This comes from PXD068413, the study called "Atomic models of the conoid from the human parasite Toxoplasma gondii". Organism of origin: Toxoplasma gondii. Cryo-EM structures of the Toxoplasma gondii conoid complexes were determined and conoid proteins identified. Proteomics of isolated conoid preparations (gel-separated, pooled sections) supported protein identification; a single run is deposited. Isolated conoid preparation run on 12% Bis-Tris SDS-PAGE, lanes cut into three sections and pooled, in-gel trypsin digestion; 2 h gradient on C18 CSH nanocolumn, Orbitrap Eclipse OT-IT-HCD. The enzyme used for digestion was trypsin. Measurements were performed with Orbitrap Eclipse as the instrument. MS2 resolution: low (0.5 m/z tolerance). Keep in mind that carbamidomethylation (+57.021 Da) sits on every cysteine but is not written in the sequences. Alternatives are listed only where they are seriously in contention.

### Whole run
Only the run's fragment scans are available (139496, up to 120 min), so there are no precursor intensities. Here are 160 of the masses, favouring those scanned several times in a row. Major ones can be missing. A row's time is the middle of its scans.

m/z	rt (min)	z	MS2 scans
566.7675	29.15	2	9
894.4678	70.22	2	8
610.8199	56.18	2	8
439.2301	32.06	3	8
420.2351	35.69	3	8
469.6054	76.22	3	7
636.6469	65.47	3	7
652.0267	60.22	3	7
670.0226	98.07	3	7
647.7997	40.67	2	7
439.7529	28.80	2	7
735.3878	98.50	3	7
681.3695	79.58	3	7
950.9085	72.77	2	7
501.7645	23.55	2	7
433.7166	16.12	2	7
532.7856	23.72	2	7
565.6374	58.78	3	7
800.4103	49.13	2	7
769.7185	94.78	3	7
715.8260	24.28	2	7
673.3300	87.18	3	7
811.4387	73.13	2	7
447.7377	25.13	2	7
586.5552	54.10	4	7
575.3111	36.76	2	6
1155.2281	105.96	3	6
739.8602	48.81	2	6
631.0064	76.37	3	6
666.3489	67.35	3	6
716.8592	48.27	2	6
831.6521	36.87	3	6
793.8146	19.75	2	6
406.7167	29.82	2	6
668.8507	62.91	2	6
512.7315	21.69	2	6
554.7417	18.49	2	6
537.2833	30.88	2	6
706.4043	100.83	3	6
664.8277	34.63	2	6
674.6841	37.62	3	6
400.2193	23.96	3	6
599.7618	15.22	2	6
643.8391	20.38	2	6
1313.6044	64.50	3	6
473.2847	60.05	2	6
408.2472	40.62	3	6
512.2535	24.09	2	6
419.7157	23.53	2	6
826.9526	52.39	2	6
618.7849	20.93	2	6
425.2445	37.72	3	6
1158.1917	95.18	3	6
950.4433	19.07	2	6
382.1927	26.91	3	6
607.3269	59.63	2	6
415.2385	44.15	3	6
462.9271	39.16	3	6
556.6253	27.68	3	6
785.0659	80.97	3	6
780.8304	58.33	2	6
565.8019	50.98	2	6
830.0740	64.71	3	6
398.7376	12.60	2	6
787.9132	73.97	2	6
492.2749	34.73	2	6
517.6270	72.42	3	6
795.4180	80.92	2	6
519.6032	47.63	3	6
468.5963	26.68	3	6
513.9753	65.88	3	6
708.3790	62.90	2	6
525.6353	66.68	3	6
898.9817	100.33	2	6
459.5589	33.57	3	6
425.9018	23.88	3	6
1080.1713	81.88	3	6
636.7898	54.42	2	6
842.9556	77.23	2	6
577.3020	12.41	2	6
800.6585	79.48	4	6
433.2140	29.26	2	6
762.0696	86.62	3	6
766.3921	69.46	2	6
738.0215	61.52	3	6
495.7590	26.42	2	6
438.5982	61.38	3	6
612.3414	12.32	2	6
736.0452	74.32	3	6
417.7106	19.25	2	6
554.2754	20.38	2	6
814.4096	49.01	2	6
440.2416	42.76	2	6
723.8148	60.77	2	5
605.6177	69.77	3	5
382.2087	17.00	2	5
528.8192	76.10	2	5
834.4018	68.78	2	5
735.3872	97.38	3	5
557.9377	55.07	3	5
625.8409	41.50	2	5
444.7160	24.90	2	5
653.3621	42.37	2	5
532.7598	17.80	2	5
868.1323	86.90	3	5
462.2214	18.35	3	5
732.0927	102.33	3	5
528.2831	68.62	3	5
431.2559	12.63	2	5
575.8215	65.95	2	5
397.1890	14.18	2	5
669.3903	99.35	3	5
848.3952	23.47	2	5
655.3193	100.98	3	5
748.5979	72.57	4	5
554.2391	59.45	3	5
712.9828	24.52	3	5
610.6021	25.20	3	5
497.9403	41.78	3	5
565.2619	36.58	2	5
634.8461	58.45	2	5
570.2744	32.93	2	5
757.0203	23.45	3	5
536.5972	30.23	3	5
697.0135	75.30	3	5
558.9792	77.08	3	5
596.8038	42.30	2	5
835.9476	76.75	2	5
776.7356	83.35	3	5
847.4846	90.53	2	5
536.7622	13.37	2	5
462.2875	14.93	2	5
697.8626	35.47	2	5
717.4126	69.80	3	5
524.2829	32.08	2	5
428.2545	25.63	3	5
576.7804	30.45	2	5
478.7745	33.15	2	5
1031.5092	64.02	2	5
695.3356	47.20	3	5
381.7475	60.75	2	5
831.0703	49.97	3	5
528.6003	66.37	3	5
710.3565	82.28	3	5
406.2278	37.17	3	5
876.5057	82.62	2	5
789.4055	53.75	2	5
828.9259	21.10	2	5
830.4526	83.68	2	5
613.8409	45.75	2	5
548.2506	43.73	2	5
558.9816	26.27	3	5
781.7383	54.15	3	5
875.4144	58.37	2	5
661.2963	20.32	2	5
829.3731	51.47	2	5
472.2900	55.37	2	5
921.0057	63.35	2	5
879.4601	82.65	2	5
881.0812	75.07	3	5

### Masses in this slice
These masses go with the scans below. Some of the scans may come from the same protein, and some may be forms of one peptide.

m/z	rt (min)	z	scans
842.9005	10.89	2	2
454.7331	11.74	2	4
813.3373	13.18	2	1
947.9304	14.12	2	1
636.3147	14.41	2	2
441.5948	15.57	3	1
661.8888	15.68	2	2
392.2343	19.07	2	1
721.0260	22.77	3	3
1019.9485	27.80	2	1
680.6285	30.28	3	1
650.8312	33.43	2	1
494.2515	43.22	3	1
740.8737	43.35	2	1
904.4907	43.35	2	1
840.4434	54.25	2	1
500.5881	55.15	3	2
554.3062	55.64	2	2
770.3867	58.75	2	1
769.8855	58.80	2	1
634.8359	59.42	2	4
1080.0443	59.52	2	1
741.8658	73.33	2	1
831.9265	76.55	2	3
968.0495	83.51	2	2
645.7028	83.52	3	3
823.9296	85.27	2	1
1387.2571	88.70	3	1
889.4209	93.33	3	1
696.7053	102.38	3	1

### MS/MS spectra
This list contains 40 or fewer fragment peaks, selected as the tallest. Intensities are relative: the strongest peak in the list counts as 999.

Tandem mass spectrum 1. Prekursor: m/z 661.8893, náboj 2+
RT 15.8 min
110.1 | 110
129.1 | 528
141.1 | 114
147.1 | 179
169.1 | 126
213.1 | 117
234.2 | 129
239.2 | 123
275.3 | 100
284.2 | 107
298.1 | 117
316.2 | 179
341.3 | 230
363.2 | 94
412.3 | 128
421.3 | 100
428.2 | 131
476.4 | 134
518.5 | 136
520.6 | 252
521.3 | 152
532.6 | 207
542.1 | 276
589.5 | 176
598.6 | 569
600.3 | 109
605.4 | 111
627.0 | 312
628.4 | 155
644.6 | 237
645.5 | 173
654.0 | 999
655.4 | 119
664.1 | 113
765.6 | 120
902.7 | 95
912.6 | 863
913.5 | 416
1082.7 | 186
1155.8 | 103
Peak identities:
  147.1 y1 +K
  628.4 y6
  765.6 y7 +H
  902.7 y8 +H
  520.6 y9++ +H
  605.4 y11++ +AV
  284.2 b3 +IAV
  421.3 b4 +H
  532.6 b10++
  129.1 y1-H2O
  412.3 y4-H2O
  110.1 imm H
Match: IAVHHHPTGLLK (90%)
Protein: Cytochrome c oxidase subunit 3 (TGME49_323400, S8EU52)

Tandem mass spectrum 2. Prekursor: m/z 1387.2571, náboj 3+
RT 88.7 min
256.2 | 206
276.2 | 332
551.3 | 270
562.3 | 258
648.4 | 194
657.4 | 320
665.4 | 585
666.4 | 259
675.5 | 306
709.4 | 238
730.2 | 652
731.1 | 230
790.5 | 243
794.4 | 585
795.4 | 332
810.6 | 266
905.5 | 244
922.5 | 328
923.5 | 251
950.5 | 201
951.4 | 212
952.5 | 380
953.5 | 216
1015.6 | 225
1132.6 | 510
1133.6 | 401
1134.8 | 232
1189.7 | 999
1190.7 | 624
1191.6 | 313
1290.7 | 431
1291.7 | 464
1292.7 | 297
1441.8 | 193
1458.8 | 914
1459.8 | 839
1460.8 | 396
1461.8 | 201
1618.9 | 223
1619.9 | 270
Peak identities:
  276.2 y2 +EK
  551.3 y4 +CD
  665.4 y5 +N
  794.4 y6 +E
  922.5 y7 +Q
  1132.6 y9 +PL
  1189.7 y10 +G
  1290.7 y11 +T
  1458.8 y13 +PA
  730.2 y13++
  562.3 b5
  675.5 b6 +L
  790.5 b7 +D
  950.5 b8 +C
  648.4 y5-NH3
  905.5 y7-NH3
  657.4 b6-H2O
  666.4 y5 13C
  795.4 y6 13C
  1133.6 y9 13C
  1190.7 y10 13C
Match: DPTFTLDCSSDGIM[Oxidation]QPASFTTSYCPATGPLQENCDEK selected as M+3 (90%)
Protein: SAG-related sequence SRS51 (SRS51, S8ESH7)

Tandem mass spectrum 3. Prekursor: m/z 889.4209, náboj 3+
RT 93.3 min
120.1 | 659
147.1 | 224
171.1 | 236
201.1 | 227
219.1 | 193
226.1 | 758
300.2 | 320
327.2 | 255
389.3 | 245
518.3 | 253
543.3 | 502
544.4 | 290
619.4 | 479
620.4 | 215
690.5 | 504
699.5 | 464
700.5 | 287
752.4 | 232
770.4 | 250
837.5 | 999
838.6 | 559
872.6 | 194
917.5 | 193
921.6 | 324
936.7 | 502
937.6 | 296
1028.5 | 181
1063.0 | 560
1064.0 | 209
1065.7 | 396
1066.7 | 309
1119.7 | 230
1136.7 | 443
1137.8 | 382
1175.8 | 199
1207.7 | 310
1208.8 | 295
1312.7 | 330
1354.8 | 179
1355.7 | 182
Peak identities:
  147.1 y1 +K
  389.3 y3 +IE
  518.3 y4 +E
  619.4 y5 +T
  690.5 y6 +A
  837.5 y7 +F
  936.7 y8 +V
  1065.7 y9 +E
  1136.7 y10 +A
  1207.7 y11 +A
  1354.8 y12 +F
  543.3 b5
  1312.7 b13
  1119.7 y10-NH3
  171.1 b2-H2O
  300.2 b3-H2O
  120.1 imm F
  620.4 y5 13C
  838.6 y7 13C
  937.6 y8 13C
  1066.7 y9 13C
  1137.8 y10 13C
  1208.8 y11 13C
  1355.7 y12 13C
Match: STEPQPGGDINSEFAAEVFATEIEK (99%)
Protein: Transmembrane protein (TGME49_267740, S8EYU6)

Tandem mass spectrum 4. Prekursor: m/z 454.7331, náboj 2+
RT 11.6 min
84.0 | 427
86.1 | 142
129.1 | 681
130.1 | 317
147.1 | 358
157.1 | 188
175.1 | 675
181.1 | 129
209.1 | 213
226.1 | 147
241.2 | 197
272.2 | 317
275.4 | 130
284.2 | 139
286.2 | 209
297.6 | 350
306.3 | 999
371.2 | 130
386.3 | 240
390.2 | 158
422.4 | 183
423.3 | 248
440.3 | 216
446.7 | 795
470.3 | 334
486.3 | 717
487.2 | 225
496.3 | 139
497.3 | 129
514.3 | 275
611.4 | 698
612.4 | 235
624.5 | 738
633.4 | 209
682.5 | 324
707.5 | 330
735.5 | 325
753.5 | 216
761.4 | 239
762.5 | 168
Peak identities:
  175.1 y1 +R
  272.2 y2 +P
  386.3 y3 +N
  514.3 y4 +Q
  611.4 y5 +P
  306.3 y5++
  682.5 y6 +A
  390.2 y7++ +P
  157.1 y1-H2O
  496.3 y4-H2O
  761.4 y7-H2O
  209.1 b2-H2O
  612.4 y5 13C
Match: EPAPQNPR (99%)
Protein: Uncharacterized protein (TGME49_294340, S8FFI1)

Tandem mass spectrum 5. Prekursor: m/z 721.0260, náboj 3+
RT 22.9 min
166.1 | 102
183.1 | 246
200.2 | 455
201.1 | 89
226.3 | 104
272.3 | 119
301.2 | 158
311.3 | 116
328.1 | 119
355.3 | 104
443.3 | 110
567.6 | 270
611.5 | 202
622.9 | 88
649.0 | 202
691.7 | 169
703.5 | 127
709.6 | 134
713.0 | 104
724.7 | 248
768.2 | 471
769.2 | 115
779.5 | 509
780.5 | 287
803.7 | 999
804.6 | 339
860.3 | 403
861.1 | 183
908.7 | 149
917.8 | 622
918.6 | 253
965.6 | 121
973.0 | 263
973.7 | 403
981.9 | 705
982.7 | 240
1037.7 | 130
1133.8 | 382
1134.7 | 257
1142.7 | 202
Peak identities:
  272.3 y2 +PR
  611.5 y5 +PQN
  779.5 y7 +PA
  908.7 y8 +E
  1133.8 y10 +PK
  567.6 y10++
  724.7 y13++ +GQE
  768.2 y14++ +S
  803.7 y15++ +A
  860.3 y16++ +I
  917.8 y17++ +D
  981.9 y18++ +Q
  200.2 b2 +AQ
  328.1 b3 +Q
  443.3 b4 +D
  311.3 b3-NH3
  780.5 y7 13C
  1134.7 y10 13C
Match: AQQDIASGQEPKEPAPQNPR (99%)
Protein: Uncharacterized protein (TGME49_294340, S8FFI1)

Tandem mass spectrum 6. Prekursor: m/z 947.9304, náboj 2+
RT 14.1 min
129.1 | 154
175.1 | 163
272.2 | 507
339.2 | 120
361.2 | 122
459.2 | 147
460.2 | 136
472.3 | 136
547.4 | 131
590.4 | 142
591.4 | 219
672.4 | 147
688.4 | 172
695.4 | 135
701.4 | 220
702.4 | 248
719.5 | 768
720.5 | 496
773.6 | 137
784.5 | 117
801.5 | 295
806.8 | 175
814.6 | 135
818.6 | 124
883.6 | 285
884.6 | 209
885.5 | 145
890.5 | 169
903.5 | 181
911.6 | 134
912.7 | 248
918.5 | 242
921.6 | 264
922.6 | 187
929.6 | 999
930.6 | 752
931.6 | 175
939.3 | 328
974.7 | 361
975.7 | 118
Peak identities:
  472.3 b4
  688.4 b6 +ES
  918.5 b8 +TE
  129.1 y1-H2O
  339.2 b3-H2O
  939.3 p-H2O++
Match: IRSDESTEPEEASTESK (90%)
Protein: Uncharacterized protein (TGME49_294340, S8FFI1)

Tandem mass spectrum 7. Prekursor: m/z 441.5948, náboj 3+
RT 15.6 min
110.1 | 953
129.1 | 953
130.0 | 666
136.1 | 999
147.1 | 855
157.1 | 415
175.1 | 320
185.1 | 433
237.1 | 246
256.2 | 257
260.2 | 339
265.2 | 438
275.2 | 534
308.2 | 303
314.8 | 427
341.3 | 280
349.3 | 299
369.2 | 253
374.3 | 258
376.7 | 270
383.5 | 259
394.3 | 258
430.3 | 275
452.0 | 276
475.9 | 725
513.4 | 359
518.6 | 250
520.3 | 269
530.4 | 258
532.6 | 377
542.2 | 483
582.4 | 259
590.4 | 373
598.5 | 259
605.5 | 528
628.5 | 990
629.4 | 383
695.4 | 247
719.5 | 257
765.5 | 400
Same neutral mass as scan 1, in a different charge state and at about the same time. Shared peaks include scan 1's b10++, y1, y6, y7, y9++ and y11++.
Peak identities:
  147.1 y1 +K
  260.2 y2 +L
  430.3 y4 +GL
  628.5 y6 +PT
  314.8 y6++
  765.5 y7 +H
  383.5 y7++
  452.0 y8++ +H
  520.3 y9++ +H
  605.5 y11++ +AV
  185.1 b2 +IA
  695.4 b6
  475.9 b9++ +PTG
  532.6 b10++ +L
  129.1 y1-H2O
  157.1 a2
  256.2 a3 or y7+++
  374.3 y7-H2O++ or y10-H2O+++
  110.1 imm H
  629.4 y6 13C
Match: IAVHHHPTGLLK (99%)
Protein: Cytochrome c oxidase subunit 3 (TGME49_323400, S8EU52)

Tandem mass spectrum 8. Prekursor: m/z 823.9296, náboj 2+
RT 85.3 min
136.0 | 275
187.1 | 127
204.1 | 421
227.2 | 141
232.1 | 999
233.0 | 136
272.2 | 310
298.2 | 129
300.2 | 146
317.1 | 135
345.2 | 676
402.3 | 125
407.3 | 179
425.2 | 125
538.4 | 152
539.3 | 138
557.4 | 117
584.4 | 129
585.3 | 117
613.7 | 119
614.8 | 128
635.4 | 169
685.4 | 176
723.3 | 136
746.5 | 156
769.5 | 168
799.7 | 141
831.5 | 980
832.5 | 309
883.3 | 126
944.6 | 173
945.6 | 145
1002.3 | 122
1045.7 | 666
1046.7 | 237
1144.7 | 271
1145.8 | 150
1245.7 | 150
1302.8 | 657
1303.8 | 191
Peak identities:
  407.3 y3 +MEK
  635.4 y5 +DL
  831.5 y7 +PV
  944.6 y8 +L
  1045.7 y9 +T
  1144.7 y10 +V
  1245.7 y11 +T
  1302.8 y12 +G
  232.1 b2 +CA
  345.2 b3 +I
  402.3 b4 +G
  584.4 b6-H2O
  685.4 b7-H2O
  204.1 a2
  832.5 y7 13C
  1046.7 y9 13C
  1145.8 y10 13C
  1303.8 y12 13C
Match: CAIGTVTLPVDLMEK (99%)
Protein: SAG-related sequence SRS51 (SRS51, S8ESH7)

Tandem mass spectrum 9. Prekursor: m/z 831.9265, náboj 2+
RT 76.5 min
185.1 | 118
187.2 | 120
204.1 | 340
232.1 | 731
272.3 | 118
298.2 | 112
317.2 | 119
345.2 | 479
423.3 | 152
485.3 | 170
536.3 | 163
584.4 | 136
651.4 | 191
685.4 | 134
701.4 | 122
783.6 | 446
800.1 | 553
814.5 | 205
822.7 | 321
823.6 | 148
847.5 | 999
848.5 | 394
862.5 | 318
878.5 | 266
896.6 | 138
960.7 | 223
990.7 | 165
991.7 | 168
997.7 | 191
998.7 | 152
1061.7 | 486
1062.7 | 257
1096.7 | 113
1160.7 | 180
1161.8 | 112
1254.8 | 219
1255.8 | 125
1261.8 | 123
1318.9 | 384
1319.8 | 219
Relative to scan 8, this peptide measures about 15.99 Da heavier. Shared peaks include scan 8's b2 and b3. Moved by the same mass: that scan's y3 to 423.3, y5 to 651.4, y7 to 847.5, y8 to 960.7, y9 to 1061.7.
Peak identities:
  423.3 y3 +M[Oxidation]EK
  536.3 y4 +L
  651.4 y5 +D
  847.5 y7 +PV
  960.7 y8 +L
  1061.7 y9 +T
  1160.7 y10 +V
  1261.8 y11 +T
  1318.9 y12 +G
  232.1 b2 +CA
  345.2 b3 +I
  485.3 b5-H2O
  584.4 b6-H2O
  685.4 b7-H2O
  204.1 a2
  317.2 a3
  822.7 p-H2O++
  848.5 y7 13C
  1062.7 y9 13C
  1161.8 y10 13C
  1319.8 y12 13C
Match: CAIGTVTLPVDLM[Oxidation]EK (99%)
Protein: SAG-related sequence SRS51 (SRS51, S8ESH7)

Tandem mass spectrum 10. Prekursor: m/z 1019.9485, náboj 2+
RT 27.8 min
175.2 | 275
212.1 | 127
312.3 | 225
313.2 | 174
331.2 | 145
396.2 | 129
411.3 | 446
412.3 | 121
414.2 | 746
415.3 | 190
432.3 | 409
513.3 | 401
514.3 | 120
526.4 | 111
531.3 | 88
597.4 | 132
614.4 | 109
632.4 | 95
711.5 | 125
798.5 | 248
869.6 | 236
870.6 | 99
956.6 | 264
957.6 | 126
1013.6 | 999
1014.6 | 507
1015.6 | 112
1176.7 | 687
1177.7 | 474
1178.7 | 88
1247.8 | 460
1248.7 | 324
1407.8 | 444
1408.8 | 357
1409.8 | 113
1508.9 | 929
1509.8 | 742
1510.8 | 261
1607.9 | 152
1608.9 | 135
Peak identities:
  312.3 y2 +HR
  411.3 y3 +V
  526.4 y4 +D
  597.4 y5 +A
  711.5 y6 +N
  798.5 y7 +S
  869.6 y8 +A
  956.6 y9 +S
  1013.6 y10 +G
  1176.7 y11 +Y
  1247.8 y12 +A
  1407.8 y13 +C
  1508.9 y14 +T
  1607.9 y15 +V
  331.2 b3 +DSQ
  432.3 b4 +T
  531.3 b5 +V
  632.4 b6 +T
  414.2 b4-H2O
  513.3 b5-H2O
  614.4 b6-H2O
  175.2 a2 or y1
  412.3 y3 13C
  870.6 y8 13C
  957.6 y9 13C
  1014.6 y10 13C
  1177.7 y11 13C
  1248.7 y12 13C
  1408.8 y13 13C
  1509.8 y14 13C
  1608.9 y15 13C
Match: DSQTVTCAYGSASNADVHR (99%)
Protein: SAG-related sequence SRS51 (SRS51, S8ESH7)

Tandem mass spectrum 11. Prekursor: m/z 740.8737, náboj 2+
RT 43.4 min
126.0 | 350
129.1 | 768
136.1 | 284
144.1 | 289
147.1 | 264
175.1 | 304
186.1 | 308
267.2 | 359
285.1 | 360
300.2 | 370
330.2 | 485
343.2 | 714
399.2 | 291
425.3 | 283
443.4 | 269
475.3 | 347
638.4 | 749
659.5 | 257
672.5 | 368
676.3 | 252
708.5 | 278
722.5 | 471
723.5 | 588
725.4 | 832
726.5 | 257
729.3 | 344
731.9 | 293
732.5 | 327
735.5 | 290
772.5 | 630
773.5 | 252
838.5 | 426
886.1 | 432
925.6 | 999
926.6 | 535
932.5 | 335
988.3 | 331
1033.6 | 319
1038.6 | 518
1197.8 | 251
Peak identities:
  175.1 y1 +R
  638.4 y6
  725.4 y7 +S
  838.5 y8 +L
  925.6 y9 +S
  1038.6 y10 +I
  676.3 y13++ +AEL
  330.2 b3 +EAE
  443.4 b4 +L
  425.3 b4-H2O
  731.9 p-H2O++
  726.5 y7 13C
  926.6 y9 13C
Match: EAELISLSPGGHDR (99%)
Protein: Transmembrane protein (TGME49_267740, S8EYU6)

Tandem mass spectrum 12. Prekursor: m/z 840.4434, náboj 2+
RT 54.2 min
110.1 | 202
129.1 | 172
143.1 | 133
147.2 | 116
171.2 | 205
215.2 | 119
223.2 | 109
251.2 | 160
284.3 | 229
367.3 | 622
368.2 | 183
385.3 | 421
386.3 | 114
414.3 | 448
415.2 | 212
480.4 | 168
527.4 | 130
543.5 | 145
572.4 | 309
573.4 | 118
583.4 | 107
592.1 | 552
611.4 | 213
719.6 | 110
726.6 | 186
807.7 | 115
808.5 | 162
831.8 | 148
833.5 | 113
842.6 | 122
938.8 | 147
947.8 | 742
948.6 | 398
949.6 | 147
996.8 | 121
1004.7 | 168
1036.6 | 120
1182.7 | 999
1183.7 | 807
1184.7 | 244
Peak identities:
  147.2 y1 +K
  572.4 y5
  719.6 y6 +F
  833.5 y7 +N
  543.5 y9++ +HD
  1182.7 y10 +P
  592.1 y10++
  171.2 b2 +AV
  284.3 b3 +L
  385.3 b4 +T
  129.1 y1-H2O
  367.3 b4-H2O
  480.4 b5-H2O
  143.1 a2
  831.8 p-H2O++
  110.1 imm H
  368.2 b4-H2O 13C
  386.3 b4 13C
  573.4 y5 13C
  1183.7 y10 13C
Match: AVLTIPHDNFPEAQK (99%)
Protein: SAG-related sequence SRS51 (SRS51, S8ESH7)

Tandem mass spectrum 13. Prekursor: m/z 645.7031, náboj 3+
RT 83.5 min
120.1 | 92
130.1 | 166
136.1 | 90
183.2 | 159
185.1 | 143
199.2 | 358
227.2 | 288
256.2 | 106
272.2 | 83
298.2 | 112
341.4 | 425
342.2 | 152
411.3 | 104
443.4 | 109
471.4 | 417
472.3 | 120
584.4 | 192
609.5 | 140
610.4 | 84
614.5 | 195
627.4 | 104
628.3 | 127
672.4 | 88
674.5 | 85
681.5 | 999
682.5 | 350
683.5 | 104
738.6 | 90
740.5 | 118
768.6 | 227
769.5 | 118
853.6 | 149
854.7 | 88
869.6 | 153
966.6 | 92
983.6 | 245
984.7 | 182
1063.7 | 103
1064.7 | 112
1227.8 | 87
Peak identities:
  272.2 y2 +PR
  471.4 y5 +GAA
  584.4 y6 +I
  681.5 y7 +P
  341.4 y7++
  768.6 y8 +S
  869.6 y9 +T
  983.6 y10 +N
  227.2 b2 +IL
  443.4 b4 +DT
  627.4 b6 +PS
  740.5 b7 +L
  853.6 b8 +L
  628.3 b12++
  966.6 y10-NH3
  1064.7 y11-H2O
  609.5 b6-H2O
  199.2 a2
  472.3 y5 13C
  682.5 y7 13C
  769.5 y8 13C
  854.7 b8 13C
  984.7 y10 13C
Match: ILDTPSLLVNTSPIGAAPR (99%)
Protein: Rab18/RabC-family small GTPase (TGME49_313190, A0A125YME8)

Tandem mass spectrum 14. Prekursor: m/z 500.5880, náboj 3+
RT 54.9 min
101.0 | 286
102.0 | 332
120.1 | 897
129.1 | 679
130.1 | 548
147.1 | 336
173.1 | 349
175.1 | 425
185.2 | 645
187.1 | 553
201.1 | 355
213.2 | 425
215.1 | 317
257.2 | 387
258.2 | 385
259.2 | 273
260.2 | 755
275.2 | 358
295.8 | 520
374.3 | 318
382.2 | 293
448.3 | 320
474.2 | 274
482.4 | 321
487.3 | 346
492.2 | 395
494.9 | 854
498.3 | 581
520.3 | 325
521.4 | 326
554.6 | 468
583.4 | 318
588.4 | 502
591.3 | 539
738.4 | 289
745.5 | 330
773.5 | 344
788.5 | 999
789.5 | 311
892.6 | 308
Peak identities:
  147.1 y1 +K
  275.2 y2 +Q
  374.3 y3 +V
  487.3 y4 +L
  745.5 y6 +EE
  892.6 y7 +F
  482.4 y8++ +A
  129.1 y1-H2O
  382.2 b4-H2O
  738.4 b7-NH3
  101.0 a1
  257.2 a3 or y2-H2O
  494.9 p-H2O+++
  120.1 imm F
Match: QGVDHAFEELVQK (99%)
Protein: Rab18/RabC-family small GTPase (TGME49_313190, A0A125YME8)

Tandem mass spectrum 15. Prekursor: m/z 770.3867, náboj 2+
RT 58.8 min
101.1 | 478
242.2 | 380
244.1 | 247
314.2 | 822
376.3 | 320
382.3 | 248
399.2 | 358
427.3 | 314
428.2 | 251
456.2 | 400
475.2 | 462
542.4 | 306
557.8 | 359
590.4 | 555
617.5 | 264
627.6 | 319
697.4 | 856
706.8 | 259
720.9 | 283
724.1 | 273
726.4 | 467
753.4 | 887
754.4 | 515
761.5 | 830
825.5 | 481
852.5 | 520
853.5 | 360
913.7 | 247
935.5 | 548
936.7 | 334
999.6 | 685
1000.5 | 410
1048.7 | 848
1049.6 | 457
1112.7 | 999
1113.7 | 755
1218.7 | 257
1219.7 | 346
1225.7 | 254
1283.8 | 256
Peak identities:
  376.3 y3 +SNR
  475.2 y4 +V
  590.4 y5 +D
  753.4 y6 +Y
  852.5 y7 +V
  999.6 y8 +M[Oxidation]
  1112.7 y9 +I
  1225.7 y10 +I
  314.2 b4
  427.3 b5 +I
  101.1 a2
  754.4 y6 13C
  853.5 y7 13C
  1000.5 y8 13C
  1113.7 y9 13C
Match: GAQGIIM[Oxidation]VYDVSNR selected as M+1 (99%)
Protein: Rab18/RabC-family small GTPase (TGME49_313190, A0A125YME8)

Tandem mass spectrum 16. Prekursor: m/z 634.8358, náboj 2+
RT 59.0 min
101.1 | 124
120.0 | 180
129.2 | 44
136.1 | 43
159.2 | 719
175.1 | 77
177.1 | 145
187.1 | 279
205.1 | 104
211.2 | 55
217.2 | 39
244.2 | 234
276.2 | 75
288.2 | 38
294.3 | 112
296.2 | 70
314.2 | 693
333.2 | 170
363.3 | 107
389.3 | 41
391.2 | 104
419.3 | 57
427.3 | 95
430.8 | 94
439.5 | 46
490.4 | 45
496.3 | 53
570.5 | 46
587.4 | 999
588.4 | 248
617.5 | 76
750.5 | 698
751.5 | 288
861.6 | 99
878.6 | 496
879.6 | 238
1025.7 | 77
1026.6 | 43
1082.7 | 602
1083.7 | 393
Peak identities:
  175.1 y1 +R
  288.2 y2 +L
  389.3 y3 +T
  490.4 y4 +T
  587.4 y5 +P
  294.3 y5++
  750.5 y6 +Y
  878.6 y7 +Q
  1025.7 y8 +F
  1082.7 y9 +G
  187.1 b2 +SV
  244.2 b3 +G
  391.2 b4 +F
  570.5 y5-NH3
  430.8 y7-H2O++
  159.2 a2
  363.3 a4
  120.0 imm F
  136.1 imm Y
  588.4 y5 13C
  751.5 y6 13C
  879.6 y7 13C
  1026.6 y8 13C
  1083.7 y9 13C
Match: SVGFQYPTTLR (99%)
Protein: Cytochrome c oxidase subunit 3 (TGME49_323400, S8EU52)

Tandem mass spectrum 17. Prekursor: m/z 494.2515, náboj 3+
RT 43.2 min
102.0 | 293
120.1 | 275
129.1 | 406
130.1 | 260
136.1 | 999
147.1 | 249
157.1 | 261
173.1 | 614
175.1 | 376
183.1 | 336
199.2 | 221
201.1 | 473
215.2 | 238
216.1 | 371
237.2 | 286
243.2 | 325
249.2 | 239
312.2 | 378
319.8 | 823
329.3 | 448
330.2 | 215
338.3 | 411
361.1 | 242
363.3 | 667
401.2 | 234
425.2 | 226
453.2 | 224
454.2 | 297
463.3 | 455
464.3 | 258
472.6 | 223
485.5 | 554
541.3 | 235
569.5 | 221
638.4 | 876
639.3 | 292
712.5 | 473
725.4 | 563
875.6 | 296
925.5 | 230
Same neutral mass as scan 11, at another charge and at about the same time. Shared peaks include that scan's y1, y6, y7 and y9.
Peak identities:
  175.1 y1 +R
  541.3 y5
  638.4 y6 +P
  319.8 y6++
  725.4 y7 +S
  363.3 y7++
  925.5 y9 +SL
  463.3 y9++
  201.1 b2 +EA
  157.1 y1-H2O
  454.2 y9-H2O++
  183.1 b2-H2O
  312.2 b3-H2O
  425.2 b4-H2O
  102.0 a1
  173.1 a2
  639.3 y6 13C
Match: EAELISLSPGGHDR (99%)
Protein: Transmembrane protein (TGME49_267740, S8EYU6)

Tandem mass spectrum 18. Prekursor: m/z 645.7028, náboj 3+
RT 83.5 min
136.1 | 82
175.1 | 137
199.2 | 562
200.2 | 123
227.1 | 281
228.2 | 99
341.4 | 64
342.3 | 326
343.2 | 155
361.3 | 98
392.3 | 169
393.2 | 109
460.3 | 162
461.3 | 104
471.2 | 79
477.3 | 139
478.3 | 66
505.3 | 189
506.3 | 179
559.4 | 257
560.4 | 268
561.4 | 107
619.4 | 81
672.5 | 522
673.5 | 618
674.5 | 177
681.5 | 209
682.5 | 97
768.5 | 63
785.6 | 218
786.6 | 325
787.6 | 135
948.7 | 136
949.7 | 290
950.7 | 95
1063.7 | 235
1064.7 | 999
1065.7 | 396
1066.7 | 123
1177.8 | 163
The same precursor as scan 13 and at about the same time. The peaks in common include scan 13's b2, y5, y7, y7++ and y8.
Peak identities:
  175.1 y1 +R
  343.2 y3 +AP
  471.2 y5 +GA
  681.5 y7 +PI
  341.4 y7++
  768.5 y8 +S
  227.1 b2 +IL
  342.3 b3 +D
  199.2 a2
  682.5 y7 13C
Match: ILDTPSLLVNTSPIGAAPR (99%)
Protein: Rab18/RabC-family small GTPase (TGME49_313190, A0A125YME8)

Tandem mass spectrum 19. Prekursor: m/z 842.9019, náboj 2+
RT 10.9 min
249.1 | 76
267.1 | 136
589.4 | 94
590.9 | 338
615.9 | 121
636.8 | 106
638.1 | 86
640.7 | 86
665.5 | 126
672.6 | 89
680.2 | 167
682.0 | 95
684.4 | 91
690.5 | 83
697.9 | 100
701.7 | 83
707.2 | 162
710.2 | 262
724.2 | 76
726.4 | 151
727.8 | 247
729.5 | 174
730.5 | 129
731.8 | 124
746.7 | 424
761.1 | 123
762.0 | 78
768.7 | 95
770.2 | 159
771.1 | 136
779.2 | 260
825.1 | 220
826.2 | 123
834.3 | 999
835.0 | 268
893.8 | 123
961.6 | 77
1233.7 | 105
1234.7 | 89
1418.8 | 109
Peak identities:
  589.4 y5
  726.4 y6 +H
  1233.7 y11
  1418.8 y13 +GK
  710.2 y13++
  267.1 b2 +EH
  672.6 y12-H2O++
  249.1 b2-H2O
  834.3 p-H2O++
  1234.7 y11 13C
Match: EHGKGESPHHGTFHK (99%)
Protein: Transmembrane protein (TGME49_267740, S8EYU6)

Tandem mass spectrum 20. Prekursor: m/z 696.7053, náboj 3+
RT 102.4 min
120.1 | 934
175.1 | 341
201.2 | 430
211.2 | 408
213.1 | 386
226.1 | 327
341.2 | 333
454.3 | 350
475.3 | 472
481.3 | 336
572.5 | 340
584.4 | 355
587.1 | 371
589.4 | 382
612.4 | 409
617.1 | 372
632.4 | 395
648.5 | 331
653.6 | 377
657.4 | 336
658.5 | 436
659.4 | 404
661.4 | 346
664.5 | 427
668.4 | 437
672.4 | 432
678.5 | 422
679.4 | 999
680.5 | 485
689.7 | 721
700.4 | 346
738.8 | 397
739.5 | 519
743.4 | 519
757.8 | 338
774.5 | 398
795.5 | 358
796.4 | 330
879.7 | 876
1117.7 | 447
Peak identities:
  175.1 y1 +R
  475.3 y4 +ATK
  774.5 y7 +DAI
  1117.7 y10 +DEV
  689.7 y12++ +FI
  738.8 y13++ +V
  795.5 y14++ +I
  879.7 y16++ +PA
  587.1 y16+++
  612.4 b6
  120.1 imm F
Match: ENSPAIVFIDEVDAIATKR (99%)
Protein: 26S proteasome regulatory subunit 6b, putative (TGME49_229950, A0A125YVJ7)

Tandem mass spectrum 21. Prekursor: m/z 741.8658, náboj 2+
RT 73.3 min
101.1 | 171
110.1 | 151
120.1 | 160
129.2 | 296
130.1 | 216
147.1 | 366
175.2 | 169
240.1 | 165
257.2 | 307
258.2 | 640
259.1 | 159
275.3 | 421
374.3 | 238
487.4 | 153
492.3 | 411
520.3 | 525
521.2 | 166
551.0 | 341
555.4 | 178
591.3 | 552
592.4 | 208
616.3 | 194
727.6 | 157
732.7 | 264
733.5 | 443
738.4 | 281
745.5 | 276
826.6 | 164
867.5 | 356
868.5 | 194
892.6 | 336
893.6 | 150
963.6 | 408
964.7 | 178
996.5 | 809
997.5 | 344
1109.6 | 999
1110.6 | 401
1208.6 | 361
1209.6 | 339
Against scan 14, this peptide measures about 17.03 Da lighter. Shared peaks include that scan's y1, y2, y3, y4, y6 and y7.
Peak identities:
  147.1 y1 +K
  275.3 y2 +Q
  374.3 y3 +V
  487.4 y4 +L
  616.3 y5 +E
  745.5 y6 +E
  892.6 y7 +F
  963.6 y8 +A
  551.0 y9++ +H
  520.3 b5
  591.3 b6 +A
  738.4 b7 +F
  867.5 b8 +E
  996.5 b9 +E
  1109.6 b10 +L
  555.4 b10++
  1208.6 b11 +V
  129.2 y1-H2O
  257.2 y2-H2O
  258.2 y2-NH3
  240.1 a3
  492.3 a5
  732.7 p-H2O++
  110.1 imm H
  120.1 imm F
  521.2 b5 13C
  592.4 b6 13C
  868.5 b8 13C
  893.6 y7 13C
  964.7 y8 13C
  997.5 b9 13C
  1110.6 b10 13C
  1209.6 b11 13C
Match: [Gln->pyro-Glu]-QGVDHAFEELVQK (99%)
Protein: Rab18/RabC-family small GTPase (TGME49_313190, A0A125YME8)

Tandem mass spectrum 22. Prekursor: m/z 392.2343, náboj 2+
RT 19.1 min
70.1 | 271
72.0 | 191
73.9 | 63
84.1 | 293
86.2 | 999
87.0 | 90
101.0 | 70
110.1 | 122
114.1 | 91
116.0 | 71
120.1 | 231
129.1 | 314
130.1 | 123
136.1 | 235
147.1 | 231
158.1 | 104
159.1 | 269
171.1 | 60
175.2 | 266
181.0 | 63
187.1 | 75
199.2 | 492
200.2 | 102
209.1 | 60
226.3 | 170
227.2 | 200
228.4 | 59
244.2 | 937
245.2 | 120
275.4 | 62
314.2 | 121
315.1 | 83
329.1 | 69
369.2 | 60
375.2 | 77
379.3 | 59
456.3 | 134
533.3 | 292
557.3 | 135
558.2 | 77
Peak identities:
  147.1 y1 +K
  244.2 y2 +P
  456.3 y4 +PD
  557.3 y5 +T
  227.2 b2 +LI
  129.1 y1-H2O
  209.1 b2-H2O
  199.2 a2
  70.1 imm P
Match: LITPDPK (95%)
Protein: Cysteine-rich PDZ-binding protein (TGME49_250350, A0A125YY74)

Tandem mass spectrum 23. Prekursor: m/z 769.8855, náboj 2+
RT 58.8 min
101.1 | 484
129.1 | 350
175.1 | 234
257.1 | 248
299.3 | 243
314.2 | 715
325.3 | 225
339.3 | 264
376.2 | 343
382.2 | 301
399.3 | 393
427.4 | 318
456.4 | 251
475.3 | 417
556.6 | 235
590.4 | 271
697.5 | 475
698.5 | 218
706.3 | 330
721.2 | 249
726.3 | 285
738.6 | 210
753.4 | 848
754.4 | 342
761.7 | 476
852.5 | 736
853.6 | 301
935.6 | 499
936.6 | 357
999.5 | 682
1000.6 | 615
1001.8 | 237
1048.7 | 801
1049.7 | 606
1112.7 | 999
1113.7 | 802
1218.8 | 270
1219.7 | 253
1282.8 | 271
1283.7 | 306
Peak identities:
  175.1 y1 +R
  376.2 y3 +SN
  475.3 y4 +V
  590.4 y5 +D
  753.4 y6 +Y
  852.5 y7 +V
  999.5 y8 +M[Oxidation]
  1112.7 y9 +I
  1282.8 y11 +GI
  129.1 b2 +GA
  257.1 b3 +Q
  314.2 b4 +G
  427.4 b5 +I
  101.1 a2
  399.3 a5
  754.4 y6 13C
  853.6 y7 13C
  1113.7 y9 13C
Match: GAQGIIM[Oxidation]VYDVSNR (99%)
Protein: Rab18/RabC-family small GTPase (TGME49_313190, A0A125YME8)

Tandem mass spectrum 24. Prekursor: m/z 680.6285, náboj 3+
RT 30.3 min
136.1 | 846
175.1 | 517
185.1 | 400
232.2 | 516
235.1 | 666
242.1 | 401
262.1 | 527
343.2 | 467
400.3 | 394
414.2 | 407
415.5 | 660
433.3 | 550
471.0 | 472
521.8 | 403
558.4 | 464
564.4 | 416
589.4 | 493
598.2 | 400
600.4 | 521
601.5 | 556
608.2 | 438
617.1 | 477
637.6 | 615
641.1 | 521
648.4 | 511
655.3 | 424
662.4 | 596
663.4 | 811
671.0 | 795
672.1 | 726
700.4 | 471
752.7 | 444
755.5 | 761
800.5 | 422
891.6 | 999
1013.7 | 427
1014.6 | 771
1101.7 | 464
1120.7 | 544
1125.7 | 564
Peak identities:
  175.1 y1 +R
  1014.6 y10
  589.4 y11++ +Y
  755.5 y14++ +TCA
  136.1 imm Y
Match: DSQTVTCAYGSASN[Deamidated]ADVHR (45%)
Protein: SAG-related sequence SRS51 (SRS51, S8ESH7), if the peptide is right

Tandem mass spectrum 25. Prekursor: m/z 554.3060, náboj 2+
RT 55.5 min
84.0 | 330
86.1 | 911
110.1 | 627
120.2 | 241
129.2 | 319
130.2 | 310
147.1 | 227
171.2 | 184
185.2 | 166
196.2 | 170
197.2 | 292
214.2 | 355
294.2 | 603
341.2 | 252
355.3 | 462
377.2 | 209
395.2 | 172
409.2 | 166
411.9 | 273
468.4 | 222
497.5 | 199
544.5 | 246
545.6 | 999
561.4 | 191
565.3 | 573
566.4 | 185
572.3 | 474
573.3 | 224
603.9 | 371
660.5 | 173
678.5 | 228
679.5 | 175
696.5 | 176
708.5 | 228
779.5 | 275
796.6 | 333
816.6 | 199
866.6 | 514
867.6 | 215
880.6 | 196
Peak identities:
  147.1 y1 +K
  294.2 y2 +F
  409.2 y3 +D
  565.3 y5 +GV
  678.5 y6 +I
  779.5 y7 +T
  866.6 y8 +S
  129.2 y1-H2O
  214.2 a2
  545.6 p-H2O++
  86.1 imm L/I
  120.2 imm F
  566.4 y5 13C
  867.6 y8 13C
Match: QLSTIGVDFK (99%)
Protein: Rab18/RabC-family small GTPase (TGME49_313190, A0A125YME8)

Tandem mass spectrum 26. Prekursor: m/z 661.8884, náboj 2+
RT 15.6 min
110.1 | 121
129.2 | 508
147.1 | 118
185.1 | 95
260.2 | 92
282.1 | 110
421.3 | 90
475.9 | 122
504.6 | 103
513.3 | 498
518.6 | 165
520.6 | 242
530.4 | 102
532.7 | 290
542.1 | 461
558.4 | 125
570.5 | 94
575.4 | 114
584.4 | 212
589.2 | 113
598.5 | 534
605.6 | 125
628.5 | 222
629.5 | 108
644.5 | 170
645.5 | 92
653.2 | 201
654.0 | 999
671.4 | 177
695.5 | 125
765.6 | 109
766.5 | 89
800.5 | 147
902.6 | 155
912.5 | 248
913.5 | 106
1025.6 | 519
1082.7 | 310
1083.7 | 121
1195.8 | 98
Same neutral mass as scan 7, in a different charge state and at about the same time. Shared peaks include that scan's b6, b9++, y1, y2, y6, y7, y9++ and y11++.
Peak identities:
  147.1 y1 +K
  260.2 y2 +L
  628.5 y6
  765.6 y7 +H
  902.6 y8 +H
  520.6 y9++ +H
  605.6 y11++ +AV
  185.1 b2 +IA
  421.3 b4 +VH
  558.4 b5 +H
  695.5 b6 +H
  475.9 b9++ +PTG
  589.2 b11++ +LL
  129.2 y1-H2O
  513.3 y5-H2O
  530.4 a5
  653.2 p-H2O++
  110.1 imm H
  629.5 y6 13C
Match: IAVHHHPTGLLK (99%)
Protein: Cytochrome c oxidase subunit 3 (TGME49_323400, S8EU52)

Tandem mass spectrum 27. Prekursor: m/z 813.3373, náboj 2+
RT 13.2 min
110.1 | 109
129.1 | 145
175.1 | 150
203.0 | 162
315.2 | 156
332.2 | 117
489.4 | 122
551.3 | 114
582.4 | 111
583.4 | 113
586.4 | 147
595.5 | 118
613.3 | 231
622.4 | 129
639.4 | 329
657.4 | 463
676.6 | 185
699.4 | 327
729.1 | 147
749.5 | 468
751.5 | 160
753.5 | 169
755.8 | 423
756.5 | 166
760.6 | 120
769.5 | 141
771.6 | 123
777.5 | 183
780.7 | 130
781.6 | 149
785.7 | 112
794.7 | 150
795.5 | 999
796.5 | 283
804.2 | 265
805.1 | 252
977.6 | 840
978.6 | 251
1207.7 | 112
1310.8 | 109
Peak identities:
  551.3 y5
  622.4 y6 +A
  751.5 y7 +E
  977.6 y9 +PE
  489.4 y9++
  1207.7 y11 +TE
  203.0 b2 +SD
  332.2 b3 +E
  129.1 y1-H2O
  595.5 y11-H2O++
  175.1 a2
  804.2 p-H2O++
  978.6 y9 13C
Match: SDESTEPEEASTESK (99%)
Protein: Uncharacterized protein (TGME49_294340, S8FFI1)

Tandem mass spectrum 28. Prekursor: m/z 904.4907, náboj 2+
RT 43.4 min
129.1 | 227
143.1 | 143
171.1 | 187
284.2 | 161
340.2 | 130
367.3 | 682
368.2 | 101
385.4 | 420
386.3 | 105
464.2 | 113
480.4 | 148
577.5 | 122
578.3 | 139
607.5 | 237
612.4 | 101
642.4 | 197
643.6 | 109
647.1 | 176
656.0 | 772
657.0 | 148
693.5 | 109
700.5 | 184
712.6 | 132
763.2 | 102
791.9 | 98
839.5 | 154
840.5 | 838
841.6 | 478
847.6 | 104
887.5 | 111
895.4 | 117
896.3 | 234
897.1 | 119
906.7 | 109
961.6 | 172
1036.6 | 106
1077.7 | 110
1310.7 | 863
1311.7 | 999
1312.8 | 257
Against scan 12, the neutral mass is about 128.09 Da heavier. Recurring here: scan 12's b2, b3 and b4. Moved by the same mass, divided by the ion's charge: scan 12's y5 to 700.5 (y6 here), y9++ to 607.5 (y10++ here), y10 to 1310.7 (y11 here), y10++ to 656.0 (y11++ here).
Peak identities:
  700.5 y6
  607.5 y10++
  1310.7 y11 +P
  656.0 y11++
  712.6 y12++ +I
  763.2 y13++ +T
  171.1 b2 +AV
  284.2 b3 +L
  385.4 b4 +T
  129.1 y1-H2O
  647.1 y11-H2O++
  367.3 b4-H2O
  480.4 b5-H2O
  577.5 b6-H2O
  143.1 a2
  847.6 y7 or b8
  961.6 y8 or b9
  895.4 p-H2O++
  368.2 b4-H2O 13C
Match: AVLTIPHDNFPEAQKK (99%)
Protein: SAG-related sequence SRS51 (SRS51, S8ESH7)

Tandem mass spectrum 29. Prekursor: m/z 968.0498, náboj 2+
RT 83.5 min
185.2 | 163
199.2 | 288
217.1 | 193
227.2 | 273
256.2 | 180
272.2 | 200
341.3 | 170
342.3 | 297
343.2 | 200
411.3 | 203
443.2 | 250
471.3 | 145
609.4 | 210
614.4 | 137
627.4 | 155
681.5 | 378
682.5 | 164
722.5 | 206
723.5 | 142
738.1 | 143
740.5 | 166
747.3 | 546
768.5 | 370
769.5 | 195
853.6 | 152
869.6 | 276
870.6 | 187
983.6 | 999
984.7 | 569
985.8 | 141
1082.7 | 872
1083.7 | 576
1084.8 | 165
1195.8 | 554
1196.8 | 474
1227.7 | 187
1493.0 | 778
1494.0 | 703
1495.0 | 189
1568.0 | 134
Same neutral mass as scan 18, at another charge and at about the same time. Recurring here: that scan's b2, b3, y5, y7 and y8.
Peak identities:
  272.2 y2 +PR
  471.3 y5 +GAA
  681.5 y7 +PI
  768.5 y8 +S
  869.6 y9 +T
  983.6 y10 +N
  1082.7 y11 +V
  1195.8 y12 +L
  1493.0 y15 +PSL
  747.3 y15++
  227.2 b2 +IL
  342.3 b3 +D
  443.2 b4 +T
  627.4 b6 +PS
  740.5 b7 +L
  853.6 b8 +L
  738.1 y15-H2O++
  609.4 b6-H2O
  722.5 b7-H2O
  199.2 a2
  682.5 y7 13C
  769.5 y8 13C
  870.6 y9 13C
  984.7 y10 13C
  1083.7 y11 13C
  1196.8 y12 13C
  1494.0 y15 13C
Match: ILDTPSLLVNTSPIGAAPR (99%)
Protein: Rab18/RabC-family small GTPase (TGME49_313190, A0A125YME8)

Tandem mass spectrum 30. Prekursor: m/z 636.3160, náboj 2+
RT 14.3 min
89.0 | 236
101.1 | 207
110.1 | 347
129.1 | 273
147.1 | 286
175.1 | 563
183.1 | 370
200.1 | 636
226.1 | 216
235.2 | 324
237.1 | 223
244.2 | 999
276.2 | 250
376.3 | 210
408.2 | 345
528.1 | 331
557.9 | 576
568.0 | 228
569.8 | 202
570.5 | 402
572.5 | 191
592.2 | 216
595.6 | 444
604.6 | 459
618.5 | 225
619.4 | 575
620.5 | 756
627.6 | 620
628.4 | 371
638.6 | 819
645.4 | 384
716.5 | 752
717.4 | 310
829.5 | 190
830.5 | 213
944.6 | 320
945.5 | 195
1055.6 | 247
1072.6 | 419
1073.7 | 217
Peak identities:
  147.1 y1 +K
  244.2 y2 +P
  645.4 y6
  716.5 y7 +A
  829.5 y8 +I
  944.6 y9 +D
  1072.6 y10 +Q
  200.1 b2 +AQ
  129.1 y1-H2O
  226.1 y2-H2O
  1055.6 y10-NH3
  183.1 b2-NH3
  627.6 p-H2O++
  717.4 y7 13C
  945.5 y9 13C
  1073.7 y10 13C
Match: AQQDIASGQEPK (99%)
Protein: Uncharacterized protein (TGME49_294340, S8FFI1)

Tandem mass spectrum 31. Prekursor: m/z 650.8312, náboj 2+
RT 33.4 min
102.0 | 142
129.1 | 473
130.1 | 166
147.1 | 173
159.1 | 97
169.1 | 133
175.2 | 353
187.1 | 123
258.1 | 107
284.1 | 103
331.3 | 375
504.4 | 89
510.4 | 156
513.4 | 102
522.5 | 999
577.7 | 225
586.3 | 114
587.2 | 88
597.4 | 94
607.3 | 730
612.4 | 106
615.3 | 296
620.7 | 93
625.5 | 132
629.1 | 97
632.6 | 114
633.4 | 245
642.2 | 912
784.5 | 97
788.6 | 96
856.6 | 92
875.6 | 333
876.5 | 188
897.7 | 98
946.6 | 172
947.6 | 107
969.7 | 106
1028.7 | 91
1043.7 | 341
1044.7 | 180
Peak identities:
  147.1 y1 +K
  510.4 y4 +HLL
  625.5 y5 +D
  788.6 y6 +Y
  875.6 y7 +S
  946.6 y8 +A
  1043.7 y9 +P
  522.5 y9++
  615.3 y11++ +GE
  129.1 b2 +AG
  258.1 b3 +E
  513.4 b6 +PAS
  642.2 p-H2O++
  876.5 y7 13C
  947.6 y8 13C
  1044.7 y9 13C
Match: AGEPASYDHLLK (99%)
Protein: Rab18/RabC-family small GTPase (TGME49_313190, A0A125YME8)

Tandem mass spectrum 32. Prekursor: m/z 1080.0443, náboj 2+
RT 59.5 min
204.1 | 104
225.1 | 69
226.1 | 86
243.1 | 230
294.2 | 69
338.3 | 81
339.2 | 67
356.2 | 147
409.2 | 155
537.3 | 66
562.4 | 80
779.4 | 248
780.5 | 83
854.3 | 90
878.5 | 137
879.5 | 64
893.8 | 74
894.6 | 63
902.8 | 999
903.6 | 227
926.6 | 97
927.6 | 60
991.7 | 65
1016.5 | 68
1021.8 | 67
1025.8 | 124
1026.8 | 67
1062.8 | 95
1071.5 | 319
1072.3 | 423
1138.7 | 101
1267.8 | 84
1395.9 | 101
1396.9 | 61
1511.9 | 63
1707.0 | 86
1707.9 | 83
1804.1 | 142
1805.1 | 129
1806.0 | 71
Peak identities:
  204.1 y2 +GK
  562.4 y5 +TQE
  779.4 y7 +GC
  878.5 y8 +V
  991.7 y9 +I
  1138.7 y10 +F
  1267.8 y11 +E
  1395.9 y12 +K
  1707.0 y15 +PVD
  854.3 y15++
  1804.1 y16 +P
  902.8 y16++
  1016.5 y18++ +NL
  243.1 b2 +QN
  356.2 b3 +L
  1021.8 b9
  893.8 y16-H2O++
  225.1 b2-H2O
  226.1 b2-NH3
  338.3 b3-H2O
  1071.5 p-H2O++
  780.5 y7 13C
  879.5 y8 13C
  1396.9 y12 13C
  1707.9 y15 13C
  1805.1 y16 13C
Match: QNLPPVDKEFIVGCTQEGK (99%)
Protein: SAG-related sequence SRS51 (SRS51, S8ESH7)

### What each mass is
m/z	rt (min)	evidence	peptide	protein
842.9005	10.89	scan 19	EHGKGESPHHGTFHK	Transmembrane protein (S8EYU6)
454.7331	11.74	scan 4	EPAPQNPR	Uncharacterized protein (S8FFI1)
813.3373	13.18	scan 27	SDESTEPEEASTESK	Uncharacterized protein (S8FFI1)
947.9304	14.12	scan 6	IRSDESTEPEEASTESK	Uncharacterized protein (S8FFI1)
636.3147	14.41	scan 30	AQQDIASGQEPK	Uncharacterized protein (S8FFI1)
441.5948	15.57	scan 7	IAVHHHPTGLLK	Cytochrome c oxidase subunit 3 (S8EU52)
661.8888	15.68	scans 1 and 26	IAVHHHPTGLLK	Cytochrome c oxidase subunit 3 (S8EU52)
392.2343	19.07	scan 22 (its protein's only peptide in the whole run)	LITPDPK	Cysteine-rich PDZ-binding protein (A0A125YY74) (rests on one peptide)
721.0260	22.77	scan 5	AQQDIASGQEPKEPAPQNPR	Uncharacterized protein (S8FFI1)
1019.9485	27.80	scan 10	DSQTVTCAYGSASNADVHR	SRS51
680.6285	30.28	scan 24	DSQTVTCAYGSASN[Deamidated]ADVHR (only a guess)	SRS51, if the peptide is right
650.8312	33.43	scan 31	AGEPASYDHLLK	Rab18/RabC-family small GTPase (A0A125YME8)
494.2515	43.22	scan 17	EAELISLSPGGHDR	Transmembrane protein (S8EYU6)
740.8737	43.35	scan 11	EAELISLSPGGHDR	Transmembrane protein (S8EYU6)
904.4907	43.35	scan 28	AVLTIPHDNFPEAQKK	SRS51
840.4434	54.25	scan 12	AVLTIPHDNFPEAQK	SRS51
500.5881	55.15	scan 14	QGVDHAFEELVQK	Rab18/RabC-family small GTPase (A0A125YME8)
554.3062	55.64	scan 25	QLSTIGVDFK	Rab18/RabC-family small GTPase (A0A125YME8)
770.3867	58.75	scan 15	GAQGIIM[Oxidation]VYDVSNR selected as M+1	Rab18/RabC-family small GTPase (A0A125YME8)
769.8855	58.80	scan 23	GAQGIIM[Oxidation]VYDVSNR	Rab18/RabC-family small GTPase (A0A125YME8)
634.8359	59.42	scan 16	SVGFQYPTTLR	Cytochrome c oxidase subunit 3 (S8EU52)
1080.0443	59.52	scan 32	QNLPPVDKEFIVGCTQEGK	SRS51
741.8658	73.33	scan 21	[Gln->pyro-Glu]-QGVDHAFEELVQK	Rab18/RabC-family small GTPase (A0A125YME8)
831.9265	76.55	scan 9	CAIGTVTLPVDLM[Oxidation]EK	SRS51
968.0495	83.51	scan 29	ILDTPSLLVNTSPIGAAPR	Rab18/RabC-family small GTPase (A0A125YME8)
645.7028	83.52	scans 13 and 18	ILDTPSLLVNTSPIGAAPR	Rab18/RabC-family small GTPase (A0A125YME8)
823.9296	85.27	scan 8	CAIGTVTLPVDLMEK	SRS51
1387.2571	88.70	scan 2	DPTFTLDCSSDGIM[Oxidation]QPASFTTSYCPATGPLQENCDEK selected as M+3	SRS51
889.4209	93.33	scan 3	STEPQPGGDINSEFAAEVFATEIEK	Transmembrane protein (S8EYU6)
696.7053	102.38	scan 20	ENSPAIVFIDEVDAIATKR	26S proteasome regulatory subunit 6b, putative (A0A125YVJ7)

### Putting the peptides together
- Scans 1, 7, 16 and 26: 2 peptides of Cytochrome c oxidase subunit 3 (TGME49_323400, S8EU52). These scans cover residues 2-13 and 17-27 of its 244 residues.
- Scans 2, 8, 9, 10, 12, 28 and 32: 6 peptides of SAG-related sequence SRS51 (SRS51, S8ESH7). These scans cover residues 218-232, 285-303, 320-338, 345-381 and 405-420 of its 472 residues. Scan 24 may belong here too.
- Scans 3, 11, 17 and 19: 3 peptides of Transmembrane protein (TGME49_267740, S8EYU6). These scans cover residues 130-144, 181-194 and 257-281 of its 340 residues.
- Scans 4, 5, 6, 27 and 30: 5 peptides of Uncharacterized protein (TGME49_294340, S8FFI1). These scans cover residues 57-73 and 185-204 of its 345 residues.
- Scans 13, 14, 15, 18, 21, 23, 25, 29 and 31: 5 peptides of Rab18/RabC-family small GTPase (TGME49_313190, A0A125YME8). These scans cover residues 5-16, 43-52, 86-99 and 162-193 of its 212 residues.